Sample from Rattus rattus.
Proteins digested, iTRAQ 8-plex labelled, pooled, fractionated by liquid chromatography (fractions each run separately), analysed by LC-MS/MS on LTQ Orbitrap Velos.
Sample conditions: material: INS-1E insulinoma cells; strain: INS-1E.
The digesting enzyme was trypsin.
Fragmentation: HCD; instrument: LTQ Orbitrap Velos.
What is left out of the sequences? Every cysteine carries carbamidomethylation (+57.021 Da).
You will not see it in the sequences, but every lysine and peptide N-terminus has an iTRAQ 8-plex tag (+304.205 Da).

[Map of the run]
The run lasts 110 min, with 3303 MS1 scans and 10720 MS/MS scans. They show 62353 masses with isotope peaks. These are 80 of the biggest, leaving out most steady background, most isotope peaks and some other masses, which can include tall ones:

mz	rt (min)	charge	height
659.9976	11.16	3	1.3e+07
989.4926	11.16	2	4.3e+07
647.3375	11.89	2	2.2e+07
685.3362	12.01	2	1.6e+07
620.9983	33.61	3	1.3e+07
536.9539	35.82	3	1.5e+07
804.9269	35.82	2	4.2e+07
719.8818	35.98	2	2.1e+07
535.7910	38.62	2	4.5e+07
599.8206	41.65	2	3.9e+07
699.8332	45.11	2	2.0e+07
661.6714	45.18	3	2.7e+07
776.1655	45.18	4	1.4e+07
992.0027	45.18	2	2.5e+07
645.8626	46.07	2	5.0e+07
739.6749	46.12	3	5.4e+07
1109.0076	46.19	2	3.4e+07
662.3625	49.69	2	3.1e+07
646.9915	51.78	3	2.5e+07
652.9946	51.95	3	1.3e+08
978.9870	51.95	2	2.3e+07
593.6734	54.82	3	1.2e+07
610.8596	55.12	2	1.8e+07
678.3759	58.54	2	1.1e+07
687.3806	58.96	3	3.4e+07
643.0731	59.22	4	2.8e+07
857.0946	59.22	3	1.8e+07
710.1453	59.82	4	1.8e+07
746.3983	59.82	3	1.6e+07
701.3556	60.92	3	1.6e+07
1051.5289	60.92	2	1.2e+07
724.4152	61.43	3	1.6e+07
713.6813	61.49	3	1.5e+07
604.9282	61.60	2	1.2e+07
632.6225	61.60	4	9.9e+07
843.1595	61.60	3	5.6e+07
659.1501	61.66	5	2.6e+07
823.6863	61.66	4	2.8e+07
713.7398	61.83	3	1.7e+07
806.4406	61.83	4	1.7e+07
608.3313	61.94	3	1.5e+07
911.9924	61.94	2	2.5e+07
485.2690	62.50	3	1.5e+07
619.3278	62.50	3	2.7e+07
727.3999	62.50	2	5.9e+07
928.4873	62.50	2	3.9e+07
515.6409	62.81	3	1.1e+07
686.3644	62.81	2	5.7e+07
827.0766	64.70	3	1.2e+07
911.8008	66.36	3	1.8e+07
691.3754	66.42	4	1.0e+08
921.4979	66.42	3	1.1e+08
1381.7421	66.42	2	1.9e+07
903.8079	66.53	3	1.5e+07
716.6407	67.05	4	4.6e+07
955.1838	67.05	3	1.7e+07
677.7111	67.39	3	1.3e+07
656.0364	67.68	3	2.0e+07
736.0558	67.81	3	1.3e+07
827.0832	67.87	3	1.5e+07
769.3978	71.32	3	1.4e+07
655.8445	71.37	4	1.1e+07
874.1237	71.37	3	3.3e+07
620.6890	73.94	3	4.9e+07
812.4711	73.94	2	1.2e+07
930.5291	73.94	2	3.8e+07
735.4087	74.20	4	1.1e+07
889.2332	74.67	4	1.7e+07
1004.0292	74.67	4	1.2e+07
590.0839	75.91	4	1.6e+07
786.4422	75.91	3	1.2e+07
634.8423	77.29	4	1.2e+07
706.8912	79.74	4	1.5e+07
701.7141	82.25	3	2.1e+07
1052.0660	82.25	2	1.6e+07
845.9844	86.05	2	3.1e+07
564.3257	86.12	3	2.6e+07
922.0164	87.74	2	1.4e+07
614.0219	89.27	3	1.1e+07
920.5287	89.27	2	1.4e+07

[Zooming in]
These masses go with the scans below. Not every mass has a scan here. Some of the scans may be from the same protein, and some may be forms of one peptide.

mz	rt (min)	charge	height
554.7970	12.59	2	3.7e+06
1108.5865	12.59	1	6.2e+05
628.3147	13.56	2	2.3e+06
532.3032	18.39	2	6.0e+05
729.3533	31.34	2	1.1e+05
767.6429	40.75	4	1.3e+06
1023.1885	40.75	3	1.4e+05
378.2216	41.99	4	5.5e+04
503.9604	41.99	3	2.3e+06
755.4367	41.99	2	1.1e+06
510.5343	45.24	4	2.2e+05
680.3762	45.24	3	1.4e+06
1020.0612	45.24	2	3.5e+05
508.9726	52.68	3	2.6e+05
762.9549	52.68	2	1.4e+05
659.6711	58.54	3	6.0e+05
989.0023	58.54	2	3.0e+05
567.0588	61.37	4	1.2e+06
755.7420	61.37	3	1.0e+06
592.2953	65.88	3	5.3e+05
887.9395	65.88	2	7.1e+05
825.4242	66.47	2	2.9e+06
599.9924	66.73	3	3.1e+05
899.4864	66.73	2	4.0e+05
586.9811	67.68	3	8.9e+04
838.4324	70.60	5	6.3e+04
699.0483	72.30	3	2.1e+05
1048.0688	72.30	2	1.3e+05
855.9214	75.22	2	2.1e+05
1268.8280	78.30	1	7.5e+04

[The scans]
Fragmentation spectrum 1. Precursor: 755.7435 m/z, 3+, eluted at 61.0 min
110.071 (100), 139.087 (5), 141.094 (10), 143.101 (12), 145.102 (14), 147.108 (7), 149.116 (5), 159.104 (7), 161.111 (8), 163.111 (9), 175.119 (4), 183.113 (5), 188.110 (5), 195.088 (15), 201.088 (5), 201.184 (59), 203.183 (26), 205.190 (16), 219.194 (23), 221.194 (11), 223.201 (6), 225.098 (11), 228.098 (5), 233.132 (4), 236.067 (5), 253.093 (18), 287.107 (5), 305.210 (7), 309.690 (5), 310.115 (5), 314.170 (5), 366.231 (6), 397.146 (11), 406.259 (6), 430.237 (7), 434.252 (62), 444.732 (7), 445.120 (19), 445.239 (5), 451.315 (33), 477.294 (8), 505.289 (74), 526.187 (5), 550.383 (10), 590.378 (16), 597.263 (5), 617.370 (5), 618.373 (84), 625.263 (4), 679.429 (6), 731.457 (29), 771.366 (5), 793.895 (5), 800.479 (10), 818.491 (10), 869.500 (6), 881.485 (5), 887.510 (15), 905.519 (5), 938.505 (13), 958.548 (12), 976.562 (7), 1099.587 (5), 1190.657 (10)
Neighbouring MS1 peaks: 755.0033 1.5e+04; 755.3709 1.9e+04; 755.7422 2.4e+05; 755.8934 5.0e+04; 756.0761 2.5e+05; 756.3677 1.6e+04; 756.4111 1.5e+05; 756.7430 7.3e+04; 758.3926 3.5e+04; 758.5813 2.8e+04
Proposed sequence: EALLSSAVDHGSDEVK
Estimated probability: 99%
Annotated peaks:
110.07,imm H
195.09,int. HG
225.10,int. DH-CO
253.09,int. DH
305.21,tag ion
310.12,int. DHG
397.15,int. DHGS
406.26,a(1)+
434.25,b(1)+
451.32,y(1)+
477.29,a(2)+
505.29,b(2)+
550.38,y(2)+
590.38,a(3)+
618.37,b(3)+
679.43,y(3)+
731.46,b(4)+
793.90,b(13)++
800.48,b(5)-H2O+
818.49,b(5)+
881.49,y(5)+
887.51,b(6)-H2O+
905.52,b(6)+
938.51,y(6)+
958.55,b(7)-H2O+
976.56,b(7)+
1190.66,b(9)+

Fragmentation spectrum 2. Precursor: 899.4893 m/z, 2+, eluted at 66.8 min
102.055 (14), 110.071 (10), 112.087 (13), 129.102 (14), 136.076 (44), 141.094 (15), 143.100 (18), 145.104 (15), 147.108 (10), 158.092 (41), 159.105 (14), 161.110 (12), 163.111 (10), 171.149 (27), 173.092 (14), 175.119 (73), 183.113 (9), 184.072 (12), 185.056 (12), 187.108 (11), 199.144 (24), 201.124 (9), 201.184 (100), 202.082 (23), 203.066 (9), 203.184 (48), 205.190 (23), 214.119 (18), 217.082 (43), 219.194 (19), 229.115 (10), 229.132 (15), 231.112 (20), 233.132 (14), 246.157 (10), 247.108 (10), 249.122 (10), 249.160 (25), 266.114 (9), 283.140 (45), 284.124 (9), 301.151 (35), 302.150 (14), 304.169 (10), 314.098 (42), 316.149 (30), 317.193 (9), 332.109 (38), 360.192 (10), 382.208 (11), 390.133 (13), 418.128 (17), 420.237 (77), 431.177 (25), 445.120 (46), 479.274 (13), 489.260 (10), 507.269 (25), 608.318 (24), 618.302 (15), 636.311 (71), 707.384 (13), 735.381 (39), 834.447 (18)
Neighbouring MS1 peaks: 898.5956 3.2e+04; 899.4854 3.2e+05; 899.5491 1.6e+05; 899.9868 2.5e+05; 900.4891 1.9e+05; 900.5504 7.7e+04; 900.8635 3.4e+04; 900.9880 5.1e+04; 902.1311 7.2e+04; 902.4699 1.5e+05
Proposed sequence: DSEVVVNSVFTAAR
Estimated probability: 90%
Annotated peaks:
102.06,imm E
112.09,imm R-NH3
158.09,y(1)-NH3+
175.12,y(1)+
229.13,y(2)-NH3+
246.16,y(2)+
283.14,int. VNS-H2O
301.15,int. VNS
302.15,int. VNS iso1
316.15,int. SEV
317.19,y(3)+
420.24,b(1)+
479.27,a(2)+
489.26,b(2)-H2O+
507.27,b(2)+
608.32,a(3)+
618.30,b(3)-H2O+
636.31,b(3)+
707.38,a(4)+
735.38,b(4)+
834.45,b(5)+

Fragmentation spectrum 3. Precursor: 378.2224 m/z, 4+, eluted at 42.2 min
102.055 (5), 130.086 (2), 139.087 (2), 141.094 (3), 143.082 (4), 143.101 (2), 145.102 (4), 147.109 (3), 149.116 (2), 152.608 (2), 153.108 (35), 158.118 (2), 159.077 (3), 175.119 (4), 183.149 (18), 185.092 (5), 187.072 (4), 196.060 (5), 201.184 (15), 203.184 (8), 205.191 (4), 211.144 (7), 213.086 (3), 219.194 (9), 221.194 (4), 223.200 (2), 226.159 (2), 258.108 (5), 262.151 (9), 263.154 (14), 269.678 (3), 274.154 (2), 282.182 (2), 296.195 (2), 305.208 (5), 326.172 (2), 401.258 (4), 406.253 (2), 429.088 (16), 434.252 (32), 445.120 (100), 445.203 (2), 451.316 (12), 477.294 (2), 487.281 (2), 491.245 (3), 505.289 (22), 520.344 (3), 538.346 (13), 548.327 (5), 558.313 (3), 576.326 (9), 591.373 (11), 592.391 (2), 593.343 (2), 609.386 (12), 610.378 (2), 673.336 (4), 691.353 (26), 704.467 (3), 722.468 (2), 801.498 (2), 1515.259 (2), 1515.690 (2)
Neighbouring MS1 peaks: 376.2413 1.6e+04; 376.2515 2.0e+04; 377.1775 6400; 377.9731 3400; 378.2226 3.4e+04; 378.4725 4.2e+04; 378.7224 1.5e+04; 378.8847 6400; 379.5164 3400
Proposed sequence: EAADPLASK
Estimated probability: 99%
Annotated peaks:
102.06,imm E
226.16,y(1)++
258.11,int. AAD
269.68,y(2)++
282.18,int. PLA
296.20,y(3)-H2O++
305.21,tag ion
326.17,int. DPL
401.26,y(5)-H2O++
406.25,a(1)+
434.25,b(1)+
451.32,y(1)+
477.29,a(2)+
487.28,b(2)-H2O+
505.29,b(2)+
520.34,y(2)-H2O+
538.35,y(2)+
548.33,a(3)+
558.31,b(3)-H2O+
576.33,b(3)+
591.37,y(3)-H2O+
609.39,y(3)+
673.34,b(4)-H2O+
691.35,b(4)+
704.47,y(4)-H2O+
722.47,y(4)+
801.50,y(5)-H2O+

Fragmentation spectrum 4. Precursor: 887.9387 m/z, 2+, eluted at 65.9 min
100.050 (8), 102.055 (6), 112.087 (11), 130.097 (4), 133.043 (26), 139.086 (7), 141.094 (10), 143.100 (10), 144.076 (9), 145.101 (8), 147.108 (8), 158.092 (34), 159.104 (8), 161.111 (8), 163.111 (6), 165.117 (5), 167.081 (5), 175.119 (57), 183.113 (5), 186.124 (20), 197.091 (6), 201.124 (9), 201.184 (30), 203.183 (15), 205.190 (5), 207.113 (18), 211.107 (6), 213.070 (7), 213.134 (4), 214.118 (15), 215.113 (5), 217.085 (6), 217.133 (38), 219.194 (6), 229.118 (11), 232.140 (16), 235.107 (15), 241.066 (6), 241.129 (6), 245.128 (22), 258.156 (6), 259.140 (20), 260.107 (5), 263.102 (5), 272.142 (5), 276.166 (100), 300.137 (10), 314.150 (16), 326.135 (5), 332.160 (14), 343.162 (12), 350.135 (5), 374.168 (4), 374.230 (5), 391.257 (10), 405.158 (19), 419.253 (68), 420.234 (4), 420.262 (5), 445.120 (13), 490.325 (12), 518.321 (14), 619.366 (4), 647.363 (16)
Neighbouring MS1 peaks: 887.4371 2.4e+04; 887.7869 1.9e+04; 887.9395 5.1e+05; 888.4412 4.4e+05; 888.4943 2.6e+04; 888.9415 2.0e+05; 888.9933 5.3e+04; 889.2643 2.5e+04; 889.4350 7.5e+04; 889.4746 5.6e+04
Proposed sequence: NVEVCPFSFDTR
Estimated probability: 90%
Annotated peaks:
102.06,imm E
112.09,imm R-NH3
133.04,imm C(cam)
158.09,y(1)-NH3+
175.12,y(1)+
258.16,y(2)-H2O+
259.14,y(2)-NH3+
276.17,y(2)+
314.15,int. PFS-H2O
332.16,int. PFS
350.14,int. SFD
374.17,y(3)-NH3+
391.26,a(1)+
405.16,int. CPF
419.25,b(1)+
420.26,b(1)+ iso1
490.33,a(2)+
518.32,b(2)+
619.37,a(3)+
647.36,b(3)+

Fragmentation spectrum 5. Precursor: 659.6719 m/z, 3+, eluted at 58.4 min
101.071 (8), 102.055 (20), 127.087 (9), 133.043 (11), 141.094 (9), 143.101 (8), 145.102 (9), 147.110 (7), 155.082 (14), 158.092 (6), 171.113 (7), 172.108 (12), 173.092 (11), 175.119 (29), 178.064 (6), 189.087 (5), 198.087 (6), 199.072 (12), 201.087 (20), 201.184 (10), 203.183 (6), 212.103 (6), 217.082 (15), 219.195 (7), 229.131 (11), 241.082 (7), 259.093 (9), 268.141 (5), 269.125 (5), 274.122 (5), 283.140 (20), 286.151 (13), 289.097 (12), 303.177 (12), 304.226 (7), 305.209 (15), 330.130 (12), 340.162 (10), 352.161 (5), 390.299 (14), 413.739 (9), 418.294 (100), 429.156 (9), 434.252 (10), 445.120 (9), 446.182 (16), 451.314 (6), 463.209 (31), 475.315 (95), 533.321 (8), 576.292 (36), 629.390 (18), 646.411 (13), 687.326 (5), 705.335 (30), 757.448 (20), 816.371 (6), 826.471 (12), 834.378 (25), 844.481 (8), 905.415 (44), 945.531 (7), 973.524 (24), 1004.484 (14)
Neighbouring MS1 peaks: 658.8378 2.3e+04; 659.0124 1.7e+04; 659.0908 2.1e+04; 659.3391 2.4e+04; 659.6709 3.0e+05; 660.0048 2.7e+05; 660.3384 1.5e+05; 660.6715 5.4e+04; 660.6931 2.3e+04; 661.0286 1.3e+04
Proposed sequence: LGPGQSEVAEELCQR
Estimated probability: 99%
Annotated peaks:
101.07,imm Q
102.06,imm E
127.09,int. GP-CO
133.04,imm C(cam)
155.08,int. GP
158.09,y(1)-NH3+
171.11,int. VA
173.09,int. AE-CO
175.12,y(1)+
189.09,int. SE-CO
199.07,int. SE-H2O
201.09,int. AE
212.10,int. GPG
217.08,int. SE
241.08,int. EE-H2O
259.09,int. EE
274.12,int. LC
283.14,int. PGQ
286.15,y(2)-NH3+
289.10,int. CQ
303.18,y(2)+
305.21,tag ion
330.13,int. AEE
340.16,int. GPGQ
390.30,a(1)+
418.29,b(1)+
446.18,y(3)-NH3+
463.21,y(3)+
475.32,b(2)+
576.29,y(4)+
629.39,b(4)+
687.33,y(5)-H2O+
705.34,y(5)+
757.45,b(5)+
816.37,y(6)-H2O+
826.47,b(6)-H2O+
834.38,y(6)+
844.48,b(6)+
905.42,y(7)+
945.53,a(7)+
973.52,b(7)+
1004.48,y(8)+

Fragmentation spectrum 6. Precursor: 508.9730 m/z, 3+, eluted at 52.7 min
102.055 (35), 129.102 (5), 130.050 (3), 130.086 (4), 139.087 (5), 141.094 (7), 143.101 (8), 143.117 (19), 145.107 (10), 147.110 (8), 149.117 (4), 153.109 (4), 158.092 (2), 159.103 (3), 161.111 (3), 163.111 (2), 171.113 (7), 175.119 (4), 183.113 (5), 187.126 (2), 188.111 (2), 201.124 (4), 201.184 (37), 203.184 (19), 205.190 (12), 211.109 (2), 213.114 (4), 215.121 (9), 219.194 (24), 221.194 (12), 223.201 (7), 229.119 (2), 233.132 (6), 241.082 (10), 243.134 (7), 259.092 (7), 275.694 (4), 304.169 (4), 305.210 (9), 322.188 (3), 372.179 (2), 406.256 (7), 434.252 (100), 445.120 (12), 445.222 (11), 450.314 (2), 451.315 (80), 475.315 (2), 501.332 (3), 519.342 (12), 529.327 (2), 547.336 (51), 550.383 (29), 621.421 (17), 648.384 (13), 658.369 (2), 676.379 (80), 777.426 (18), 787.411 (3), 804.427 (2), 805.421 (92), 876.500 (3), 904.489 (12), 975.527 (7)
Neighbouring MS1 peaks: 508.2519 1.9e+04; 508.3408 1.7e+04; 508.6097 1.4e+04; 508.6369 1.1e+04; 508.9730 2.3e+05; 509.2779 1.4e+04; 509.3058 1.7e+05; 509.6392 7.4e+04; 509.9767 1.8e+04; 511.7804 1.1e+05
Proposed sequence: ELEEVAVK
Estimated probability: 99%
Annotated peaks:
102.06,imm E
143.12,int. VA-CO
171.11,int. VA
201.12,int. EV-CO
211.11,int. EV-H2O
229.12,int. EV
241.08,int. EE-H2O
243.13,int. LE
259.09,int. EE
275.69,y(2)++
305.21,tag ion
372.18,int. LEE
406.26,a(1)+
434.25,b(1)+
451.32,y(1)+
519.34,a(2)+
529.33,b(2)-H2O+
547.34,b(2)+
550.38,y(2)+
621.42,y(3)+
648.38,a(3)+
658.37,b(3)-H2O+
676.38,b(3)+
777.43,a(4)+
787.41,b(4)-H2O+
805.42,b(4)+
876.50,a(5)+
904.49,b(5)+
975.53,b(6)+

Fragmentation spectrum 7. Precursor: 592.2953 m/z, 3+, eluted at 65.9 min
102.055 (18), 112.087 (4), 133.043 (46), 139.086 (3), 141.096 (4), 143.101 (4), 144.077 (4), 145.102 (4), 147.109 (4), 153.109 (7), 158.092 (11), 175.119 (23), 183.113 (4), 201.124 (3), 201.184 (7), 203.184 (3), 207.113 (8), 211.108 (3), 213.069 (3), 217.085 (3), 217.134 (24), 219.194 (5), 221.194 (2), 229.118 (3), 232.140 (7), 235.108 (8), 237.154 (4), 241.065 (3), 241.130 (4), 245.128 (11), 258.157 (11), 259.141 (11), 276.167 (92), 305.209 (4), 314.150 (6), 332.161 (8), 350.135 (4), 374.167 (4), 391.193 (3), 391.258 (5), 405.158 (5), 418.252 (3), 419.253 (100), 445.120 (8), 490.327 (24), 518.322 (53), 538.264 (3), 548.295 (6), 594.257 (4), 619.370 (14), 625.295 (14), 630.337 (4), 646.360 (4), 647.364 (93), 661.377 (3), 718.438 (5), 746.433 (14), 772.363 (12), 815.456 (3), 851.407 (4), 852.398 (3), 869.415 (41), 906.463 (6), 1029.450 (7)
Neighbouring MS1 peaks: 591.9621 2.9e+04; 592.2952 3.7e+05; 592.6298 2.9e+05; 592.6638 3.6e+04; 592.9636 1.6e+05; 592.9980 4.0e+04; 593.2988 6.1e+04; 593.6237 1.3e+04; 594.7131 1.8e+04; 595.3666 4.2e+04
Same neutral mass as scan 4, at another charge and at about the same time. Recurring here: that scan's b(1)+, b(2)+, b(3)+, y(1)+ and y(2)+.
Proposed sequence: NVEVCPFSFDTR
Estimated probability: 99%
Annotated peaks:
102.06,imm E
112.09,imm R-NH3
133.04,imm C(cam)
158.09,y(1)-NH3+
175.12,y(1)+
201.12,int. VE-CO
207.11,int. FS-CO
211.11,int. VE-H2O
217.09,int. DT
217.13,int. PF-CO
229.12,int. VE
235.11,int. FS
245.13,int. PF
258.16,y(2)-H2O+
259.14,y(2)-NH3+
276.17,y(2)+
305.21,tag ion
314.15,int. PFS-H2O
332.16,int. PFS
350.14,int. SFD
374.17,y(3)-NH3+
391.19,y(3)+
391.26,a(1)+
405.16,int. CPF
419.25,b(1)+
490.33,a(2)+
518.32,b(2)+
538.26,y(4)+
594.26,int. PFSFD
619.37,a(3)+
625.30,y(5)+
630.34,b(3)-NH3+
647.36,b(3)+
718.44,a(4)+
746.43,b(4)+
772.36,y(6)+
851.41,y(7)-H2O+
852.40,y(7)-NH3+
869.42,y(7)+
906.46,b(5)+
1029.45,y(8)+

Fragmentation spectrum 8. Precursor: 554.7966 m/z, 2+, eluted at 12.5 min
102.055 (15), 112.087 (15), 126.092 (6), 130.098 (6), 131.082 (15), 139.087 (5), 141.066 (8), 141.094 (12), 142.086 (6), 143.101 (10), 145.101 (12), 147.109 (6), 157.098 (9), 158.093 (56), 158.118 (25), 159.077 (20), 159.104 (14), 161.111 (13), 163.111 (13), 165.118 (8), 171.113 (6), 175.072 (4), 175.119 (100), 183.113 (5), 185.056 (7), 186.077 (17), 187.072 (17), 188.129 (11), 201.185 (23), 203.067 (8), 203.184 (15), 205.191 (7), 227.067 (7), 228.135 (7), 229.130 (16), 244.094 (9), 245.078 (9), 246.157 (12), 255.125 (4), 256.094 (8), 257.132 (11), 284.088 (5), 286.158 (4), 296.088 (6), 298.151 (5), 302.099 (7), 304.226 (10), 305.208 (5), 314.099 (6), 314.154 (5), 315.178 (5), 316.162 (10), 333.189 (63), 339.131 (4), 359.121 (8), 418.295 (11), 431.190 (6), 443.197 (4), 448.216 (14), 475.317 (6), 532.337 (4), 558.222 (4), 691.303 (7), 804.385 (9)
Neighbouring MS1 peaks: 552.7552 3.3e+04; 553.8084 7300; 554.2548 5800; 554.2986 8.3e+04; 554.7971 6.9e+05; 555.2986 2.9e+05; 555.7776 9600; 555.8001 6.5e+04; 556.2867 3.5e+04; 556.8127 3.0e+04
Proposed sequence: LGGEDSAR
Estimated probability: 99%
Annotated peaks:
102.06,imm E
112.09,imm R-NH3
158.09,y(1)-NH3+
175.12,y(1)+
229.13,y(2)-NH3+
244.09,int. GGE
246.16,y(2)+
284.09,int. GED-H2O
302.10,int. GED
305.21,tag ion
315.18,y(3)-H2O+
316.16,y(3)-NH3+
333.19,y(3)+
359.12,int. GGED
418.30,b(1)+
431.19,y(4)-NH3+
448.22,y(4)+
475.32,b(2)+
532.34,b(3)+
691.30,y(7)+

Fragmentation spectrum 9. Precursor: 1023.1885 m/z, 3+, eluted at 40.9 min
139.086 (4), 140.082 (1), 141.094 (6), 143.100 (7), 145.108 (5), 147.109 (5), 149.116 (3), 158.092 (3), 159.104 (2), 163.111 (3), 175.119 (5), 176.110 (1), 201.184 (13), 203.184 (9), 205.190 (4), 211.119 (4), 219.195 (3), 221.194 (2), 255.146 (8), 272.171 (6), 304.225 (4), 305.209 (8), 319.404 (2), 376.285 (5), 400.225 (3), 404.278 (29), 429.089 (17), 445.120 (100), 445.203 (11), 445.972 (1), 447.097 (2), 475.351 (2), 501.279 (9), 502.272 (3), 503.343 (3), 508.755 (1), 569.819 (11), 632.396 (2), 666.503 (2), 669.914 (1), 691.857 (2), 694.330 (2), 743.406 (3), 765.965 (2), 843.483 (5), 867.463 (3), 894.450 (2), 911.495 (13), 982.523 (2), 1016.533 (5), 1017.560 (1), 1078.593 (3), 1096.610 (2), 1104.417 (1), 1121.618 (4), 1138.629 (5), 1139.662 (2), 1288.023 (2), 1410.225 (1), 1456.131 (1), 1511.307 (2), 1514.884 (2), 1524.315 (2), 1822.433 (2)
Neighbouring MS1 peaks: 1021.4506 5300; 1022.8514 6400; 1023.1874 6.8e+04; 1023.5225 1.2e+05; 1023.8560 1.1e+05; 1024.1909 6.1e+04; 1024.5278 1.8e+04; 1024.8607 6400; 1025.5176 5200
Proposed sequence: VVECEDGSSDKDARPALETQPR
Estimated probability: 99%
Annotated peaks:
158.09,y(1)-NH3+
175.12,y(1)+
255.15,y(2)-NH3+
272.17,y(2)+
305.21,tag ion
376.29,a(1)+
400.23,y(3)+
404.28,b(1)+
475.35,a(2)+
501.28,y(4)+
503.34,b(2)+
569.82,y(10)++
632.40,b(3)+
743.41,y(6)+
843.48,y(12)++
894.45,y(8)-NH3+
911.50,y(8)+
1016.53,y(16)++
1121.62,y(10)-NH3+
1138.63,y(10)+

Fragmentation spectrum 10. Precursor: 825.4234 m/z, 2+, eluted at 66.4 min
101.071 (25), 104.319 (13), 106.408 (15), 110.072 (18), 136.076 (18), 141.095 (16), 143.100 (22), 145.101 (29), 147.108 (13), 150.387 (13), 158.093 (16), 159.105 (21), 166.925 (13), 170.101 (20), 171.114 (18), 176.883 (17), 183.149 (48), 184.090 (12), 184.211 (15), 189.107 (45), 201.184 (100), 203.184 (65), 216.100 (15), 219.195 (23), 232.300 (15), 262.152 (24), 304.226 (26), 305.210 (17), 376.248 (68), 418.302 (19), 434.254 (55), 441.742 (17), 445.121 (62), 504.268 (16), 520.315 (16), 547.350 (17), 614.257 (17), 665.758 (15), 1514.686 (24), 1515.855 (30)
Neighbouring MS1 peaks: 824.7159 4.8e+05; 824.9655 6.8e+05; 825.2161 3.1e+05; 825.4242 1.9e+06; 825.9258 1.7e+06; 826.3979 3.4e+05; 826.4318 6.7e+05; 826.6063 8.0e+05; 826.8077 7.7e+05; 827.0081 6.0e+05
Proposed sequence: no confident match

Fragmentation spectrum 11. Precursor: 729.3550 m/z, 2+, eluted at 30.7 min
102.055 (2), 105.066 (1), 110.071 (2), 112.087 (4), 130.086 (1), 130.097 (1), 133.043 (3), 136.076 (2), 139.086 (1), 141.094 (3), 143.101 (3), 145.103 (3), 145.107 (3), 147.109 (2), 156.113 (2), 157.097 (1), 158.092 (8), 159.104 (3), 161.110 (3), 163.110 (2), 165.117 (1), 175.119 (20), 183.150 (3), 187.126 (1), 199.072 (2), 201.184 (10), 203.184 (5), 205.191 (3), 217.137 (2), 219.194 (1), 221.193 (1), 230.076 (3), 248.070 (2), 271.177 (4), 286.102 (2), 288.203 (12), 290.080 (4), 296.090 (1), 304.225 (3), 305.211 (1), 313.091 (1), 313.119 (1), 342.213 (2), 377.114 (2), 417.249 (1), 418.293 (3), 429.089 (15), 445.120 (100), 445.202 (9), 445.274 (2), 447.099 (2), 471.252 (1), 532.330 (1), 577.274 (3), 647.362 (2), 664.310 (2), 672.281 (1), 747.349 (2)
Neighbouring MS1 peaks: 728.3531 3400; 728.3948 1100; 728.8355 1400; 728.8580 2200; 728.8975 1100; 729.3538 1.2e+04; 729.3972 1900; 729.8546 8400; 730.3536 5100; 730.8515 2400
Proposed sequence: LNDM(ox)SCELR
Estimated probability: 99%
Annotated peaks:
102.06,imm E
112.09,imm R-NH3
133.04,imm C(cam)
158.09,y(1)-NH3+
175.12,y(1)+
271.18,y(2)-NH3+
288.20,y(2)+
305.21,tag ion
417.25,y(3)+
418.29,b(1)+
532.33,b(2)+
577.27,y(4)+
647.36,b(3)+
664.31,y(5)+
747.35,y(6)-CH4SO+

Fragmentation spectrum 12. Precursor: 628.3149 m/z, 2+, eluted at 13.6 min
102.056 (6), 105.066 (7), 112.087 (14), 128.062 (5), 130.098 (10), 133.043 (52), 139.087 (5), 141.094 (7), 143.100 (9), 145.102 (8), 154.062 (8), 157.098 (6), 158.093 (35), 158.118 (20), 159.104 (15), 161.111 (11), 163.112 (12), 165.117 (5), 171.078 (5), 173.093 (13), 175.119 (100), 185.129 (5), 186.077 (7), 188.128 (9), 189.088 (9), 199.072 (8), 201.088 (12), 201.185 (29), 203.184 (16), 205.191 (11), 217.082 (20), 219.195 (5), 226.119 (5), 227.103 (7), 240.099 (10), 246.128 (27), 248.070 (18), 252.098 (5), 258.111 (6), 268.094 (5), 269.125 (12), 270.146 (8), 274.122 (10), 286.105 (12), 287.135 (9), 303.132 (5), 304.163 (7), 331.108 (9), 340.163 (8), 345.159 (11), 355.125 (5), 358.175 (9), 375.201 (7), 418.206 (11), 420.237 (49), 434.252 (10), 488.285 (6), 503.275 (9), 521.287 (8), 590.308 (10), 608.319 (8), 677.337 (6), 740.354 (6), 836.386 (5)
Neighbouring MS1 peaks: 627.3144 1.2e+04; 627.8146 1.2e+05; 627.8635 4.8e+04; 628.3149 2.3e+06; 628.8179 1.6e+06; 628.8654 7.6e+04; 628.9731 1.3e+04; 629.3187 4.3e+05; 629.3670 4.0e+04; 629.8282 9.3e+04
Proposed sequence: DTSCLAER
Estimated probability: 99%
Annotated peaks:
102.06,imm E
112.09,imm R-NH3
133.04,imm C(cam)
158.09,y(1)-NH3+
175.12,y(1)+
287.14,y(2)-NH3+
304.16,y(2)+
345.16,int. CLA
358.18,y(3)-NH3+
375.20,y(3)+
420.24,b(1)+
488.29,y(4)+
503.28,b(2)-H2O+
521.29,b(2)+
590.31,b(3)-H2O+
608.32,b(3)+
836.39,y(7)+

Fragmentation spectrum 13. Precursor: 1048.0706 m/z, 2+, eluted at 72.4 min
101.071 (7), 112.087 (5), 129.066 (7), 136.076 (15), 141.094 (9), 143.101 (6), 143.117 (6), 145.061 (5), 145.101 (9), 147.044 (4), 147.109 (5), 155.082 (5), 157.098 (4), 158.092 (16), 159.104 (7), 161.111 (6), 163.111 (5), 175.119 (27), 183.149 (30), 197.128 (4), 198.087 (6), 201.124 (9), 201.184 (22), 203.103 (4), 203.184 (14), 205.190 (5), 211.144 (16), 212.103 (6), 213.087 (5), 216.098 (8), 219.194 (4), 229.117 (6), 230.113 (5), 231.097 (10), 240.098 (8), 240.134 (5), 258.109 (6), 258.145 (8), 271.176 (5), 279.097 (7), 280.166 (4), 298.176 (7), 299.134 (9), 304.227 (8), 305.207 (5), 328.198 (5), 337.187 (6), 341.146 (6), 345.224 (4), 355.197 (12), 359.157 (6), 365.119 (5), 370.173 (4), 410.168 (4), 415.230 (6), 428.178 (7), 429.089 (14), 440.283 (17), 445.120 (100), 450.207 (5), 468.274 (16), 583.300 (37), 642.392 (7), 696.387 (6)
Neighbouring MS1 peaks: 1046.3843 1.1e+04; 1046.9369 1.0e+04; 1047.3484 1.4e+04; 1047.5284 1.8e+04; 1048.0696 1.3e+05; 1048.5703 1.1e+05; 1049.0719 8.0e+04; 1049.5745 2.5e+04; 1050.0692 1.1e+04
Proposed sequence: YDLASGATEQLPLSGLR
Estimated probability: 90%
Annotated peaks:
101.07,imm Q
112.09,imm R-NH3
136.08,imm Y
158.09,y(1)-NH3+
175.12,y(1)+
198.09,int. ASG-H2O
212.10,int. GAT-H2O
216.10,int. ASG
230.11,int. GAT
240.13,int. LSG-H2O
258.15,int. LSG
271.18,y(2)-NH3+
280.17,int. PLS-H2O
298.18,int. PLS
305.21,tag ion
328.20,y(3)-NH3+
341.15,int. TEQ-H2O
345.22,y(3)+
355.20,int. PLSG
359.16,int. TEQ
415.23,y(4)-NH3+
440.28,a(1)+
468.27,b(1)+
583.30,b(2)+
642.39,y(6)+
696.39,b(3)+

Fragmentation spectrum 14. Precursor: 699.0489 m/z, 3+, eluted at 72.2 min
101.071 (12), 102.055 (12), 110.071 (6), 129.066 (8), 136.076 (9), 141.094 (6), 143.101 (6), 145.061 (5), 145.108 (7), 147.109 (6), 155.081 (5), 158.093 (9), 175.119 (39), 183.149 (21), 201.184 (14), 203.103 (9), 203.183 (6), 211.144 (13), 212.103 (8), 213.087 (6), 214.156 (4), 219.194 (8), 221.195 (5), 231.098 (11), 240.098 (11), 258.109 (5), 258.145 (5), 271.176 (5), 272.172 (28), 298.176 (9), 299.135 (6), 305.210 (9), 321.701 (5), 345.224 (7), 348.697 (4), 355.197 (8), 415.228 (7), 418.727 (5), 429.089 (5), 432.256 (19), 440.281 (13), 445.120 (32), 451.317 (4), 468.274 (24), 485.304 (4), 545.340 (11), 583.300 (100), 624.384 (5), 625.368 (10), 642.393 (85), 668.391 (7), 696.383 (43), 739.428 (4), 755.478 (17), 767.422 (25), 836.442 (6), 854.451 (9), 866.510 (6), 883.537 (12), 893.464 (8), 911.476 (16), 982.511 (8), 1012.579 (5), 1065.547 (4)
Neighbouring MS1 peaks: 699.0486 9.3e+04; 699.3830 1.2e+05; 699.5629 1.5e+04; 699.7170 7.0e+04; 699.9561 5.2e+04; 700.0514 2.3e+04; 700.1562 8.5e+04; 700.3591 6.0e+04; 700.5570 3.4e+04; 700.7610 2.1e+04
Same neutral mass as scan 13, at another charge and at about the same time. The peaks in common include that scan's b(1)+, b(2)+, b(3)+, y(1)+, y(3)+ and y(6)+.
Proposed sequence: YDLASGATEQLPLSGLR
Estimated probability: 99%
Annotated peaks:
101.07,imm Q
102.06,imm E
129.07,int. GA
136.08,imm Y
145.06,int. SG
158.09,y(1)-NH3+
175.12,y(1)+
183.15,int. LP-CO
203.10,int. TE-CO
211.14,int. LP
213.09,int. TE-H2O
231.10,int. TE
240.10,int. EQ-H2O
258.11,int. EQ
258.15,int. LSG
271.18,y(2)-NH3+
298.18,int. PLS
305.21,tag ion
321.70,y(6)++
345.22,y(3)+
355.20,int. PLSG
415.23,y(4)-NH3+
432.26,y(4)+
440.28,a(1)+
468.27,b(1)+
545.34,y(5)+
583.30,b(2)+
624.38,y(6)-H2O+
625.37,y(6)-NH3+
642.39,y(6)+
668.39,a(3)+
696.38,b(3)+
739.43,a(4)+
755.48,y(7)+
767.42,b(4)+
836.44,b(5)-H2O+
854.45,b(5)+
866.51,y(8)-NH3+
883.54,y(8)+
893.46,b(6)-H2O+
911.48,b(6)+
982.51,b(7)+
1012.58,y(9)+
1065.55,b(8)-H2O+

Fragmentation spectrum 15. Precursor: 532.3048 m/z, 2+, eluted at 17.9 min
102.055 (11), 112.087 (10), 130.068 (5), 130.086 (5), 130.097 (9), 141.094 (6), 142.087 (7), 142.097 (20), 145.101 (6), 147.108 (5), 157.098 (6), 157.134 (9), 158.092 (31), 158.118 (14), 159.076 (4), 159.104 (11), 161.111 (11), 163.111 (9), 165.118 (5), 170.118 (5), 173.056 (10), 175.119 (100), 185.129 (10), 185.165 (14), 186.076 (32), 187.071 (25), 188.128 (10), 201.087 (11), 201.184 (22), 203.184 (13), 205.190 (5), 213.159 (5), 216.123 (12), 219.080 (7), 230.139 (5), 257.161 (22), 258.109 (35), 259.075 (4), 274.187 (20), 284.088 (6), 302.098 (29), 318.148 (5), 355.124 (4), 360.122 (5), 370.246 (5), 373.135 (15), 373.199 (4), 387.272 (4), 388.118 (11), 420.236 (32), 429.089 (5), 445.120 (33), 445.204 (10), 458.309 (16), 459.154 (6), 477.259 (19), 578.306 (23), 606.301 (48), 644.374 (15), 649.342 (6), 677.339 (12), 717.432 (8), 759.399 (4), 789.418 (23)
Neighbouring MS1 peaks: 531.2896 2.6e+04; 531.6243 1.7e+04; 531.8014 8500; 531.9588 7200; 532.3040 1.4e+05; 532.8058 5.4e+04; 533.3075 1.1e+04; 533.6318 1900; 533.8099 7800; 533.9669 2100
Proposed sequence: DDAAVLR
Estimated probability: 65%
Annotated peaks:
112.09,imm R-NH3
158.09,y(1)-NH3+
175.12,y(1)+
258.11,int. DAA
370.25,y(3)-NH3+
387.27,y(3)+
420.24,b(1)+
458.31,y(4)+
578.31,a(3)+
606.30,b(3)+
644.37,y(6)+
649.34,a(4)+
677.34,b(4)+

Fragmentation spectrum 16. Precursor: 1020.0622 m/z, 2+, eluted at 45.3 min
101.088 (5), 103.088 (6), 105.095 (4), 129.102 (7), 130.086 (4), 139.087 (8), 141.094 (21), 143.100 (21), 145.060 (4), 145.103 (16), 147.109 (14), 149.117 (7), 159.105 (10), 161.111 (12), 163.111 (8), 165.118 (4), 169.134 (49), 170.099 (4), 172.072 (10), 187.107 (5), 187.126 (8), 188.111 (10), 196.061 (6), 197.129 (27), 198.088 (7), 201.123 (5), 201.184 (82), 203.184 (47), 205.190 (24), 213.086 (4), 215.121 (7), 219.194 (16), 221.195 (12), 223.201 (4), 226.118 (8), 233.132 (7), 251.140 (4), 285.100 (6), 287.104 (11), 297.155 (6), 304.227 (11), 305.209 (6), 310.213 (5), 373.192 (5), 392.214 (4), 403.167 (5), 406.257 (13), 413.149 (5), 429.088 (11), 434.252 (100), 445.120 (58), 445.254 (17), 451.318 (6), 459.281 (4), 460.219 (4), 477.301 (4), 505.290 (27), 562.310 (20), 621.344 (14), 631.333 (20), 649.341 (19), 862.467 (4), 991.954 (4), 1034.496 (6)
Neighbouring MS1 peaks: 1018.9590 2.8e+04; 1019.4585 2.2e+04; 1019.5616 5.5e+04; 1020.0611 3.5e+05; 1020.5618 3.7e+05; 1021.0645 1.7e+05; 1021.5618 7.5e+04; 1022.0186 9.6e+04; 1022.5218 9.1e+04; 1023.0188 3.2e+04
Proposed sequence: EAGSVNGDPVLSGTK
Estimated probability: 99%
Annotated peaks:
305.21,tag ion
310.21,int. PVL
406.26,a(1)+
434.25,b(1)+
451.32,y(1)+
477.30,a(2)+
505.29,b(2)+
562.31,b(3)+
621.34,a(4)+
631.33,b(4)-H2O+
649.34,b(4)+
1034.50,b(8)+

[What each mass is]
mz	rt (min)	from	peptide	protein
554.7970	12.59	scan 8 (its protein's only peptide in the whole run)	LGGEDSAR	Pck2 (rests on one peptide)
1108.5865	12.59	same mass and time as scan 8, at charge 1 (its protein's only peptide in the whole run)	LGGEDSAR	Pck2 (rests on one peptide)
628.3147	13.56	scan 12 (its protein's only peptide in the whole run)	DTSCLAER	Cnpy3 (rests on one peptide)
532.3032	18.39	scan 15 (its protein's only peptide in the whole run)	DDAAVLR (uncertain)	Tssk1b, if the peptide is right (rests on one peptide)
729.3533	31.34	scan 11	LNDM(ox)SCELR	Pde4dip
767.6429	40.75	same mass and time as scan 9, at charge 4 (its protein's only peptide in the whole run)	VVECEDGSSDKDARPALETQPR	Fam169a (rests on one peptide)
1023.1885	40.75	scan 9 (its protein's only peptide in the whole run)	VVECEDGSSDKDARPALETQPR	Fam169a (rests on one peptide)
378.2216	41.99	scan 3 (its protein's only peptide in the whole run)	EAADPLASK	Copb1 (rests on one peptide)
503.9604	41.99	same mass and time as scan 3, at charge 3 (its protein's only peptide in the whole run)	EAADPLASK	Copb1 (rests on one peptide)
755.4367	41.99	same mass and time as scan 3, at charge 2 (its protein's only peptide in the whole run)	EAADPLASK	Copb1 (rests on one peptide)
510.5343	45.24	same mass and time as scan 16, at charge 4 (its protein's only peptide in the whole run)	EAGSVNGDPVLSGTK	Custos (rests on one peptide)
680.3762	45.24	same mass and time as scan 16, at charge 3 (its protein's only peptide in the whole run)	EAGSVNGDPVLSGTK	Custos (rests on one peptide)
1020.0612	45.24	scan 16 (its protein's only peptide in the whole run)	EAGSVNGDPVLSGTK	Custos (rests on one peptide)
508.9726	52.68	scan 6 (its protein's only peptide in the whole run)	ELEEVAVK	Tcp11l1 (rests on one peptide)
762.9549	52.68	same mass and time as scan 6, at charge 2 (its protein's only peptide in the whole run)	ELEEVAVK	Tcp11l1 (rests on one peptide)
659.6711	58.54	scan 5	LGPGQSEVAEELCQR	Pde4dip
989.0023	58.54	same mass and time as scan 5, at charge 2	LGPGQSEVAEELCQR	Pde4dip
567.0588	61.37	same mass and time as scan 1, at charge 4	EALLSSAVDHGSDEVK	Cct2
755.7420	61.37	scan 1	EALLSSAVDHGSDEVK	Cct2
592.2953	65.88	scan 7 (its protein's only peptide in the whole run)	NVEVCPFSFDTR	Tpx2 (rests on one peptide)
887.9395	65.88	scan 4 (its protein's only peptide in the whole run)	NVEVCPFSFDTR	Tpx2 (rests on one peptide)
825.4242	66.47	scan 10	not assigned	-
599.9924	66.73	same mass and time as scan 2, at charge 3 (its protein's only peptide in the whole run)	DSEVVVNSVFTAAR	Tmem131l (rests on one peptide)
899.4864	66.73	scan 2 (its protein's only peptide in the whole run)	DSEVVVNSVFTAAR	Tmem131l (rests on one peptide)
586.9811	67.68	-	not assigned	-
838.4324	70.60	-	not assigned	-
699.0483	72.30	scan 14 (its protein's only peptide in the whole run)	YDLASGATEQLPLSGLR	Sorl1 (rests on one peptide)
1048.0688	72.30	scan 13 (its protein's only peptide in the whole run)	YDLASGATEQLPLSGLR	Sorl1 (rests on one peptide)
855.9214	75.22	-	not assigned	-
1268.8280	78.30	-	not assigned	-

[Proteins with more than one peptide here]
- Scans 5 and 11: 2 peptides of Myomegalin (Pde4dip, Q9WUJ3, Rattus norvegicus). These scans cover residues 262-270 and 605-619 of its 2324 residues.